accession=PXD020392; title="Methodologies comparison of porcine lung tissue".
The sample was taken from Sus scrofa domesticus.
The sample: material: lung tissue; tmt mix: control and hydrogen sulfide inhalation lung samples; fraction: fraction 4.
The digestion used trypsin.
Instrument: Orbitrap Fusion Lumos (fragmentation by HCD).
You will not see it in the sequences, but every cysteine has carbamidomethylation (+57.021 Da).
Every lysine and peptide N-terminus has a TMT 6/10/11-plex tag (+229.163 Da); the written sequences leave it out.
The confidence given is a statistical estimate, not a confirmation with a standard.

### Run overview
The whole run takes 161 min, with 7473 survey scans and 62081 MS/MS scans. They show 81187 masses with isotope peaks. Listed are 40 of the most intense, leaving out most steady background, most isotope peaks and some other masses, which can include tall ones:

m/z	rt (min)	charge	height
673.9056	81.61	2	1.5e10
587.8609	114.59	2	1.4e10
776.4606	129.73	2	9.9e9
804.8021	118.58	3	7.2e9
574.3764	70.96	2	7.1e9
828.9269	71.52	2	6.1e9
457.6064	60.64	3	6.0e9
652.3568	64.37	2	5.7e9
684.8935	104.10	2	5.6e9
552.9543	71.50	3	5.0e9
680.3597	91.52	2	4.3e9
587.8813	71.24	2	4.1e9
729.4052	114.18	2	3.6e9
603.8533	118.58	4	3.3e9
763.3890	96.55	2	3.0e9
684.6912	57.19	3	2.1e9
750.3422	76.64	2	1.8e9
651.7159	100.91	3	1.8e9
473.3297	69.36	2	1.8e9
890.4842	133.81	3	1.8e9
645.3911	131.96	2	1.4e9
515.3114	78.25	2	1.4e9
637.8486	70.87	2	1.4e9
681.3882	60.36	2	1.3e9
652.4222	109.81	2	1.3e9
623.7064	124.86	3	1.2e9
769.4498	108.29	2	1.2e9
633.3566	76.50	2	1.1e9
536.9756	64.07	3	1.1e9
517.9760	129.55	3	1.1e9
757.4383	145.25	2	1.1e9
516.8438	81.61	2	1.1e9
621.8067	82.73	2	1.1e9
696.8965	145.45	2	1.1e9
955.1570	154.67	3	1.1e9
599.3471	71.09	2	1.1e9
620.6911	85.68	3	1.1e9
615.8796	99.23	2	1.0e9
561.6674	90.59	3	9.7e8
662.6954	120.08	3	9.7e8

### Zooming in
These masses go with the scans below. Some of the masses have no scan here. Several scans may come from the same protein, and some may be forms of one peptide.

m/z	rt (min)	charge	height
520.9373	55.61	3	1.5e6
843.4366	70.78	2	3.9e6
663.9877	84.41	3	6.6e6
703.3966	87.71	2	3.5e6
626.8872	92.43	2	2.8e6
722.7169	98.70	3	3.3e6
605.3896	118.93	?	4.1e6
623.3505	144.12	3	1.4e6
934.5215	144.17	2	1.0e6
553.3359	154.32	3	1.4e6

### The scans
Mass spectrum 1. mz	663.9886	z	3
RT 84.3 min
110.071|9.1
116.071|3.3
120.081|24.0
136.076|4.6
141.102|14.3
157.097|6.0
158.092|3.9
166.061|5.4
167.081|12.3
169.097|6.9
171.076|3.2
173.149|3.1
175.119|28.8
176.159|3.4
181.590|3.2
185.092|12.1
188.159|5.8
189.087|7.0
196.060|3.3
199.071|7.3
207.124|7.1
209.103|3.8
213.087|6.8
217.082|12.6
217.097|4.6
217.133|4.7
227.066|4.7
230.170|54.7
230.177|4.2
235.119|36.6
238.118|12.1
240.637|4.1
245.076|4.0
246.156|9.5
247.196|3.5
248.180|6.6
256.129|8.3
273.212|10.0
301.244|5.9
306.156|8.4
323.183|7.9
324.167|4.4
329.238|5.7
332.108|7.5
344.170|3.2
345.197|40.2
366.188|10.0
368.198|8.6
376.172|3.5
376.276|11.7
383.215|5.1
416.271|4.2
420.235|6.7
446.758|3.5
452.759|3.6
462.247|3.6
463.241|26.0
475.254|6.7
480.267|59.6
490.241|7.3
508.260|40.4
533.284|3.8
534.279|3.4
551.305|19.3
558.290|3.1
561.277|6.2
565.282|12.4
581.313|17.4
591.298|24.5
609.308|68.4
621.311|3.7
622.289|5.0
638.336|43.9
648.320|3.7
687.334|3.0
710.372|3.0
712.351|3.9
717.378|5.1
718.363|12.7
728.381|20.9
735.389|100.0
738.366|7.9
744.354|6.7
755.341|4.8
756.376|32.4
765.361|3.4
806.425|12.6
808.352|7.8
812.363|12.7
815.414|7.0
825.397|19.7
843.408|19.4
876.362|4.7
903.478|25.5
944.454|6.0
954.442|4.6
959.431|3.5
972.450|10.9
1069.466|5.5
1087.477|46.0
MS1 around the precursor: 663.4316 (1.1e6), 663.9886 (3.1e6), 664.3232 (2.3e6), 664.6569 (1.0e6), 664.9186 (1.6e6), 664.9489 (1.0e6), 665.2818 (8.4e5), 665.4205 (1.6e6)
Assigned peaks:
175.119,y1
246.156,y2
383.215,y3
480.267,y4
240.637,y4²⁺
551.305,y5
638.336,y6
735.389,y7
368.198,y7²⁺
806.425,y8
903.478,y9
345.197,b1
508.260,b2
609.308,b3
756.376,b4
843.408,b5
972.450,b6
1087.477,b7
158.092,y1-NH3
366.188,y3-NH3
463.241,y4-NH3
534.279,y5-NH3
621.311,y6-NH3
717.378,y7-H2O
718.363,y7-NH3
591.298,b3-H2O
738.366,b4-H2O
825.397,b5-H2O
954.442,b6-H2O
1069.466,b7-H2O
581.313,a3
728.381,a4
815.414,a5
944.454,a6
141.102,internal PA-CO
157.097,internal PS-CO
167.081,internal PS-H2O
169.097,internal PA
185.092,internal PS
189.087,internal SE-CO
199.071,internal SE-H2O
207.124,internal PH-CO
209.103,internal HA
213.087,internal DP
217.082,internal SE
227.066,internal ED-H2O
235.119,internal PH
238.118,internal APS-H2O
245.076,internal ED
256.129,internal APS
306.156,internal APH
332.108,internal SED
490.241,internal PSAPH
561.277,internal PSAPHA
110.071,immonium H
120.081,immonium F
136.076,immonium Y
230.170,tag ion
Assignment: DYTFSEDPAPSAPHAR
Posterior probability: 99%

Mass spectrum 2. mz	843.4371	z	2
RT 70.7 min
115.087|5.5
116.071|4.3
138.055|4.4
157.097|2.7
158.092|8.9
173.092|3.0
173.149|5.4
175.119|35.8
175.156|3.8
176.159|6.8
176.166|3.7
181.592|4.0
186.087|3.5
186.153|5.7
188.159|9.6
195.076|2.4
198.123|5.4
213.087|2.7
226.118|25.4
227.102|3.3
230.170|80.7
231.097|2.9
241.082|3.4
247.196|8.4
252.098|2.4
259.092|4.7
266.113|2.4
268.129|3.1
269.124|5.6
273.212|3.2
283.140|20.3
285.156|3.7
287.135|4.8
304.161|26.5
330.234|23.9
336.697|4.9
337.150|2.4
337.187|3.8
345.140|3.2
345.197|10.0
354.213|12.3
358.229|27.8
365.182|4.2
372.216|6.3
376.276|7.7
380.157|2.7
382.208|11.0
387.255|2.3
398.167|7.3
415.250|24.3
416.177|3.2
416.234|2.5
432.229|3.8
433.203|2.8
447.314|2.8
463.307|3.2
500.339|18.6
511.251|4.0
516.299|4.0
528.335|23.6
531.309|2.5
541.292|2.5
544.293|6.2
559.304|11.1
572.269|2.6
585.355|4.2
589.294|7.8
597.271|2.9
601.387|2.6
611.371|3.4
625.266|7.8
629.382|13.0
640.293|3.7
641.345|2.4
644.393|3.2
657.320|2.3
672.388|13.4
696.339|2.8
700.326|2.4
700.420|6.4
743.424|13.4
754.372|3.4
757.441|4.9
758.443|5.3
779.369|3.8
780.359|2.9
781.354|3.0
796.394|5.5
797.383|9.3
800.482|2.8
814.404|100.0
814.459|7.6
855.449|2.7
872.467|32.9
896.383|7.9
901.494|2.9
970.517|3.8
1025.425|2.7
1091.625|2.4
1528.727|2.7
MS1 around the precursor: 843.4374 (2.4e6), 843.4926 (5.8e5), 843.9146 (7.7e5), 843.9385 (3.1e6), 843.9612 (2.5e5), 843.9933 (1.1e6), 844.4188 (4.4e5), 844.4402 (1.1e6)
Assigned peaks:
175.119,y1
304.161,y2
433.203,y3
589.294,y5
814.404,y7
358.229,b1
415.250,b2
528.335,b3
629.382,b4
700.420,b5
757.441,b6
872.467,b7
158.092,y1-NH3
287.135,y2-NH3
416.177,y3-NH3
572.269,y5-NH3
700.326,y6-NH3
796.394,y7-H2O
797.383,y7-NH3
611.371,b4-H2O
330.234,a1
387.255,a2
500.339,a3
601.387,a4
157.097,internal GV
173.092,internal TA
186.087,internal QG
198.123,internal PQ-CO
213.087,internal DP
226.118,internal PQ
231.097,internal EE-CO
241.082,internal EE-H2O
259.092,internal EE
283.140,internal PQG
285.156,internal QGV
345.140,internal TAGD
382.208,internal PQGV
398.167,internal GDPQ
511.251,internal PQGVE
640.293,internal PQGVEE
230.170,tag ion
Assignment: QGLTAGDPQGVEER
Posterior probability: 99%

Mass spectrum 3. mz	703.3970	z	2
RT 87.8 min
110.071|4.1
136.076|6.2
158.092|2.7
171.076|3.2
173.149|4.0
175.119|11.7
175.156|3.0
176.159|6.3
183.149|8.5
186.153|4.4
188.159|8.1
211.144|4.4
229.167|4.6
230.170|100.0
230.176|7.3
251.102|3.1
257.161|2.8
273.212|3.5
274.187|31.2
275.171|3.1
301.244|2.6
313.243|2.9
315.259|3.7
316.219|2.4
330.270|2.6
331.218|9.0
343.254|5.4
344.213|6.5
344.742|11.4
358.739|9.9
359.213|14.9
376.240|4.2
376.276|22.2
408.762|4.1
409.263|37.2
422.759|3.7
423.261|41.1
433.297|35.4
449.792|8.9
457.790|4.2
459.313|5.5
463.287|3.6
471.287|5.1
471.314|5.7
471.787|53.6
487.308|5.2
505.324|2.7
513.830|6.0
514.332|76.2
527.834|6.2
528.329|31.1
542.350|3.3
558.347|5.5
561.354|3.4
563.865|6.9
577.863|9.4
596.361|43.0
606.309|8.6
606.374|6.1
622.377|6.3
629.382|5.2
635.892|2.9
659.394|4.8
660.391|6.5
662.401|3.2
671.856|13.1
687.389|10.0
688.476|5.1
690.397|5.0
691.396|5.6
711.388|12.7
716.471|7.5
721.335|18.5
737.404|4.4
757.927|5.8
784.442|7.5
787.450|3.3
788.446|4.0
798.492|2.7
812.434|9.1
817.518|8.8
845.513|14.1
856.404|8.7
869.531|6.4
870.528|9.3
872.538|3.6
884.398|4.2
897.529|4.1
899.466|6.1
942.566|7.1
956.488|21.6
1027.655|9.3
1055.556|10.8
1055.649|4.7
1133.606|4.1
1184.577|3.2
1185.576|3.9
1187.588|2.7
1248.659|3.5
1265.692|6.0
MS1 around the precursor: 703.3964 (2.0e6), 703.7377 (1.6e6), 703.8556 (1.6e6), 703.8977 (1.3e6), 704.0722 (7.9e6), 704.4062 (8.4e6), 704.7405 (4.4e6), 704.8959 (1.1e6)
Assigned peaks:
175.119,y1
274.187,y2
343.254,b1
471.314,b2
542.350,b3
629.382,b4
158.092,y1-NH3
257.161,y2-NH3
315.259,a1
230.170,tag ion
Assignment: LQASLSSTDVR
Posterior probability: 40%
Likely co-fragmented peptide: EKEPIVGSTDYGK, charge 3, m/z 704.07; its peaks: y1 376.276, y2 433.297, y3 596.361, y4 711.388, b2 716.471, y5 812.434, b3 845.513, y6 899.466, b4 942.566, y7 956.488, y8 1055.556, b5 1055.649, y10 1265.692

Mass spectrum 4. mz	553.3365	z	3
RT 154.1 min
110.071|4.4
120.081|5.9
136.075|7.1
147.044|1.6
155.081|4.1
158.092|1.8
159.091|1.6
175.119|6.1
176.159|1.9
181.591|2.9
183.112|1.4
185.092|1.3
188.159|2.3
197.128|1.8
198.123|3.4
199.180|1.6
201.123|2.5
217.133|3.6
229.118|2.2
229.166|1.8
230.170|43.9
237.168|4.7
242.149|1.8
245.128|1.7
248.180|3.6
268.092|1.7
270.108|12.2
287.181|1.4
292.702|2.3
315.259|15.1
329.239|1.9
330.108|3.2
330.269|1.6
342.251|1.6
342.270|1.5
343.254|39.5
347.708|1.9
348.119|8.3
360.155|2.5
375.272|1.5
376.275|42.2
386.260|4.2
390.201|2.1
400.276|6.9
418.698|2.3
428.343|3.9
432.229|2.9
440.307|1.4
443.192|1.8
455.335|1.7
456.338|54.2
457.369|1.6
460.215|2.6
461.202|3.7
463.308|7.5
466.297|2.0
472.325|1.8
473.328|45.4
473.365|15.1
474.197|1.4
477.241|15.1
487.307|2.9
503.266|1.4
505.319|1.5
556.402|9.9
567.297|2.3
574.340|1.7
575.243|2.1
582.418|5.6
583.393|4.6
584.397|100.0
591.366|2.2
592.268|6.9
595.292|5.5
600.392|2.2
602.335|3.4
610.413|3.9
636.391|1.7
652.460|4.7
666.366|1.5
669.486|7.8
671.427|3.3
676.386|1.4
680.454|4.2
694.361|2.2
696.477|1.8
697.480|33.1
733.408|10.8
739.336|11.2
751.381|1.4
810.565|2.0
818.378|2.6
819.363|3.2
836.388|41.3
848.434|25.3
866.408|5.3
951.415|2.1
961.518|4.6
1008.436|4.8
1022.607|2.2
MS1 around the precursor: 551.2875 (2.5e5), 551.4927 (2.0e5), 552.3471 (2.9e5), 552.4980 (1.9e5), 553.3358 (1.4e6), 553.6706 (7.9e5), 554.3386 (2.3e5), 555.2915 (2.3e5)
Assigned peaks:
376.275,y1
473.328,y2
237.168,y2²⁺
636.391,y3
733.408,y4
848.434,y5
961.518,y6
343.254,b1
456.338,b2
584.397,b3
697.480,b4
810.565,b5
1022.607,b7
680.454,b4-NH3
315.259,a1
428.343,a2
556.402,a3
669.486,a4
201.123,internal LD-CO
229.118,internal LD
242.149,internal IQ
136.075,immonium Y
230.170,tag ion
Assignment: IIQLLDD(-18.01)YPK
Posterior probability: 80%
Other candidates: IIQLLD(-18.01)DYPK (prob. 5%)
The peaks do not settle the modification site.

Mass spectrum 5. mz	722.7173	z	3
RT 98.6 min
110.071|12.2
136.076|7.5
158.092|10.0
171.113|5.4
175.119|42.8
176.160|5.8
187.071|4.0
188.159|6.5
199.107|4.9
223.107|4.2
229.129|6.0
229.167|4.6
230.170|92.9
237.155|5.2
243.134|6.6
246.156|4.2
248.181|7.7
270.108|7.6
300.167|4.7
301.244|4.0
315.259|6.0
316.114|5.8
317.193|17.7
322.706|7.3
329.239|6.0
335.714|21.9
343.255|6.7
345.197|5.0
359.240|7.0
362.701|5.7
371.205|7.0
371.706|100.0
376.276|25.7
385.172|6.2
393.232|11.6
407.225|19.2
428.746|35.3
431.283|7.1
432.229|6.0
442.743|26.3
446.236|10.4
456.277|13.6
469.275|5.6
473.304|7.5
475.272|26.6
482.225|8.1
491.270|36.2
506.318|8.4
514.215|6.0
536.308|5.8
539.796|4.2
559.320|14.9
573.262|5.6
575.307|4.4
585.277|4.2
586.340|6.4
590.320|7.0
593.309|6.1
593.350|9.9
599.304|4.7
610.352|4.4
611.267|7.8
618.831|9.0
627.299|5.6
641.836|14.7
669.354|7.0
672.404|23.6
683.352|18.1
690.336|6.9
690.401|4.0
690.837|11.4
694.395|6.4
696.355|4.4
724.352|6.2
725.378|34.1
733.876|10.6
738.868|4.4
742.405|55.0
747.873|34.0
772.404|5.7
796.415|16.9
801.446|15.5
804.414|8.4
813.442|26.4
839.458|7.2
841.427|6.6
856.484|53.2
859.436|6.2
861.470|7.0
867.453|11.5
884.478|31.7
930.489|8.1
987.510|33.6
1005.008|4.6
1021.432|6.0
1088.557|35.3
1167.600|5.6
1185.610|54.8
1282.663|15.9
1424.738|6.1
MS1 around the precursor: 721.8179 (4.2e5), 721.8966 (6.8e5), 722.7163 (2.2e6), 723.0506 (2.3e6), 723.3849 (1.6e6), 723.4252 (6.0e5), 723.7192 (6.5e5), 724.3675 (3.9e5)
Assigned peaks:
175.119,y1
246.156,y2
317.193,y3
446.236,y4
559.320,y5
672.404,y6
801.446,y7
930.489,y8
987.510,y9
1088.557,y10
1185.610,y11
593.309,y11²⁺
1282.663,y12
641.836,y12²⁺
1424.738,y14
473.304,b2
237.155,b2²⁺
742.405,b5
371.706,b5²⁺
813.442,b6
407.225,b6²⁺
884.478,b7
442.743,b7²⁺
491.270,b8²⁺
539.796,b9²⁺
590.320,b10²⁺
618.831,b11²⁺
683.352,b12²⁺
747.873,b13²⁺
804.414,b14²⁺
158.092,y1-NH3
229.129,y2-NH3
300.167,y3-NH3
1167.600,y11-H2O
456.277,b2-NH3
610.352,b4-NH3
725.378,b5-NH3
362.701,b5-H2O²⁺
796.415,b6-NH3
867.453,b7-NH3
738.868,b13-H2O²⁺
856.484,a7
171.113,internal PT-CO
187.071,internal DA
199.107,internal PT
243.134,internal EL
270.108,internal PGD
316.114,internal GEE
385.172,internal PTGE
482.225,internal PPTGE
514.215,internal PTGEE
611.267,internal PPTGEE
627.299,internal PTGEEL
230.170,tag ion
Assignment: SRPGDAAPPTGEELIEAAR
Posterior probability: 99%

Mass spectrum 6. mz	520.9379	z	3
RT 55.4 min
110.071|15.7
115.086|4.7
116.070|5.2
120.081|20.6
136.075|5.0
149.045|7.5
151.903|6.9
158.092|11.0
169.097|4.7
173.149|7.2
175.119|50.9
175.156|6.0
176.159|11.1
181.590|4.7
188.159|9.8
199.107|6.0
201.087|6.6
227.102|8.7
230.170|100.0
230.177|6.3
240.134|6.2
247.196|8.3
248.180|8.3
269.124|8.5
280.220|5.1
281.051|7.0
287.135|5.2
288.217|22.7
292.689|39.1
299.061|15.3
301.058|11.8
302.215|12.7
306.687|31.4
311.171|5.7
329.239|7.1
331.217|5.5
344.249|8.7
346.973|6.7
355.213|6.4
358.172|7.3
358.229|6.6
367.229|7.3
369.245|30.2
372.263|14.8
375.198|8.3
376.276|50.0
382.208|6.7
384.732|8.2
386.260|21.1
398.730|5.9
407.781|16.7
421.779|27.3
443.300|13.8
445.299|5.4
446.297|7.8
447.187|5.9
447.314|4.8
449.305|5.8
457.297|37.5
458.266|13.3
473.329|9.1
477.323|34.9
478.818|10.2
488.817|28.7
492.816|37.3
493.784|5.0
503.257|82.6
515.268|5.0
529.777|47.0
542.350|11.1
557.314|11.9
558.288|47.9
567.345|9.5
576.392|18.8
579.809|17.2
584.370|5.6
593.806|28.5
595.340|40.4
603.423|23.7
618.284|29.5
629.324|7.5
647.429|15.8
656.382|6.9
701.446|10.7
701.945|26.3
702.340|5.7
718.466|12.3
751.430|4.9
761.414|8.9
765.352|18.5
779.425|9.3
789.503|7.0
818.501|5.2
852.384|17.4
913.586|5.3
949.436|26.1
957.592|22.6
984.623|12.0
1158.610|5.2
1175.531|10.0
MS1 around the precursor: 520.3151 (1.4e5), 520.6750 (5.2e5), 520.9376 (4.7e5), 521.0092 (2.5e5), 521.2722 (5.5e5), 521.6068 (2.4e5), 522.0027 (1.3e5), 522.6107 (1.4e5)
Assigned peaks:
175.119,y1
375.198,y3
503.257,y5
618.284,y6
765.352,y7
852.384,y8
949.436,y9
1175.531,y11
306.687,b3²⁺
355.213,b4²⁺
398.730,b5²⁺
529.777,b7²⁺
558.288,b8²⁺
593.806,b9²⁺
629.324,b10²⁺
158.092,y1-NH3
287.135,y2-NH3
358.172,y3-NH3
595.340,b3-NH3
779.425,b5-NH3
584.370,a3
447.187,internal PSFD
120.081,immonium F
230.170,tag ion
Assignment: RPEPSFDGAAER
Posterior probability: 99%

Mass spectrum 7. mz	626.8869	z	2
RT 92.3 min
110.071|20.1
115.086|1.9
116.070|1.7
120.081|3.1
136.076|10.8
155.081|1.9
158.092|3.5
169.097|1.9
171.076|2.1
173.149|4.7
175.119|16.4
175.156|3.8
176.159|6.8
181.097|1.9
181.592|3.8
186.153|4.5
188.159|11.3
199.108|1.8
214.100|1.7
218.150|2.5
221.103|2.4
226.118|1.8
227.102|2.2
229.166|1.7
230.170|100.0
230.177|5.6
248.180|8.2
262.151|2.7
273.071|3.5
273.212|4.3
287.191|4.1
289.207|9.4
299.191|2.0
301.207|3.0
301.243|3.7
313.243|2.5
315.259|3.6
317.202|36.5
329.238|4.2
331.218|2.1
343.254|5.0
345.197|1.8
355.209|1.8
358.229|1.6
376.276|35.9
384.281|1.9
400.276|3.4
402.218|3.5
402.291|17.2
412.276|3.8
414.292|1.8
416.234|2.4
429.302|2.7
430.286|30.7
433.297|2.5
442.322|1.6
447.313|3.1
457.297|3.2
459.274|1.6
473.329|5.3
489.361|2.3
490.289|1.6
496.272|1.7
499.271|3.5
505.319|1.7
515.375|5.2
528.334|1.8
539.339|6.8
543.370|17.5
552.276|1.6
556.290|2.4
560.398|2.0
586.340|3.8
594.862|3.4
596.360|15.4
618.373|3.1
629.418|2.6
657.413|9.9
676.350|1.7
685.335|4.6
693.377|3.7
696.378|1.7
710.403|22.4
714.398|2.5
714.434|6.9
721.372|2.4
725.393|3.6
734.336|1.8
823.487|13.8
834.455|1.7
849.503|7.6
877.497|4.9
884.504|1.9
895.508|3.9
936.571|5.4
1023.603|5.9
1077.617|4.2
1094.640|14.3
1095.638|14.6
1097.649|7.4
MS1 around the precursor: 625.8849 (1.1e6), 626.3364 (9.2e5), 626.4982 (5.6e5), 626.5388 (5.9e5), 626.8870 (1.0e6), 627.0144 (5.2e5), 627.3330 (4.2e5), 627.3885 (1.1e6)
Assigned peaks:
376.276,y1
539.339,y2
596.360,y3
710.403,y4
823.487,y5
936.571,y6
317.202,b1
430.286,b2
543.370,b3
657.413,b4
714.434,b5
877.497,b6
693.377,y4-NH3
412.276,b2-H2O
289.207,a1
402.291,a2
515.375,a3
629.418,a4
849.503,a6
618.373,precursor-NH3²⁺
136.076,immonium Y
230.170,tag ion
Assignment: SIINGYK
Posterior probability: 99%

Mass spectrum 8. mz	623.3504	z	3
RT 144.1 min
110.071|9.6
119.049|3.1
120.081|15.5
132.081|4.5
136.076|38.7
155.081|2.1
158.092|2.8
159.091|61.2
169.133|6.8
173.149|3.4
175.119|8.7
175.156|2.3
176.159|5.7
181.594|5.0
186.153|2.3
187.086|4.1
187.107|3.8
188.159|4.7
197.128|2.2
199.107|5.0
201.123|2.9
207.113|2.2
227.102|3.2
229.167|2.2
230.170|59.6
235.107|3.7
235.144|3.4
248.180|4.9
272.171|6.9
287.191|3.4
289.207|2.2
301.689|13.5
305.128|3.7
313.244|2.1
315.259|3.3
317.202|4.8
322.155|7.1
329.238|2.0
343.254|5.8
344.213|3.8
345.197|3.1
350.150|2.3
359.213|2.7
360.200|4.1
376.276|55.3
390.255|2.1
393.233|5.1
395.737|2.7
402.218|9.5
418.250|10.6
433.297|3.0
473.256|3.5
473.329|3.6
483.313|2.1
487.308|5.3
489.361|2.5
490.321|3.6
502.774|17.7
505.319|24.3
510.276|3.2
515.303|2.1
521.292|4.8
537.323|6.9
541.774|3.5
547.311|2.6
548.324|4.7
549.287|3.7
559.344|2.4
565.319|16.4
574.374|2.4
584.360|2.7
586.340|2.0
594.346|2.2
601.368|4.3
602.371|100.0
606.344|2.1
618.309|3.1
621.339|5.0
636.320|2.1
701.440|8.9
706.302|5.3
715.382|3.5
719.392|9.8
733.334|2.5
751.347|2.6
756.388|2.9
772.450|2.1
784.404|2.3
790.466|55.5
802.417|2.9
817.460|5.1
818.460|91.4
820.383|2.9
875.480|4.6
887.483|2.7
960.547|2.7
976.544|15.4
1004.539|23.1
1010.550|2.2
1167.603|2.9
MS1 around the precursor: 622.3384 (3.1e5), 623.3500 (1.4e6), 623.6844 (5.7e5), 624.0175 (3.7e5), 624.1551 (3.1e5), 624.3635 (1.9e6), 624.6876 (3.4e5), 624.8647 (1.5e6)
Assigned peaks:
376.276,y1
505.319,y2
602.371,y3
301.689,y3²⁺
701.440,y4
317.202,b1
418.250,b2
565.319,b3
719.392,b5
818.460,b6
1004.539,b7
1167.603,b8
487.308,y2-H2O
584.360,y3-H2O
547.311,b3-H2O
289.207,a1
390.255,a2
537.323,a3
790.466,a6
976.544,a7
155.081,internal GP
169.133,internal PV-CO
197.128,internal PV
199.107,internal PE-CO
227.102,internal PE
322.155,internal WY-CO
350.150,internal WY
120.081,immonium F
136.076,immonium Y
159.091,immonium W
230.170,tag ion
Assignment: STFGPVWYVPEK
Posterior probability: 99%

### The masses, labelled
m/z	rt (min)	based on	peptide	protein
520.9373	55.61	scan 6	RPEPSFDGAAER	Protein Shroom2 (A0A8D1W192)
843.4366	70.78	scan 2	QGLTAGDPQGVEER	Protein Shroom2 (A0A8D1W192)
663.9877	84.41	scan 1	DYTFSEDPAPSAPHAR	Protein Shroom2 (A0A8D1W192)
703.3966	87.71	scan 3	LQASLSSTDVR (only a guess)	Protein Shroom2 (A0A8D1W192), if the peptide is right
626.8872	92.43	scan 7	SIINGYK	RPLP0
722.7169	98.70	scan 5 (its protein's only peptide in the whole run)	SRPGDAAPPTGEELIEAAR	DGKZ (rests on one peptide)
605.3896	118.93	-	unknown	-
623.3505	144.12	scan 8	STFGPVWYVPEK	Protein Shroom2 (A0A8D1W192)
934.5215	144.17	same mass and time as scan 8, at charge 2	STFGPVWYVPEK	Protein Shroom2 (A0A8D1W192)
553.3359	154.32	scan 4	IIQLLDD(-18.01)YPK (site uncertain)	RPLP0

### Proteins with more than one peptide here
- Scans 1, 2, 6 and 8: 4 peptides of Protein Shroom2 (A0A8D1W192). These scans cover residues 258-271, 303-314, 585-596 and 972-987 of its 1554 residues. Scan 3 may belong here too.
- Scans 4 and 7: 2 peptides of Large ribosomal subunit protein uL10 (RPLP0, Q29214). These scans cover residues 17-26 and 240-246 of its 318 residues.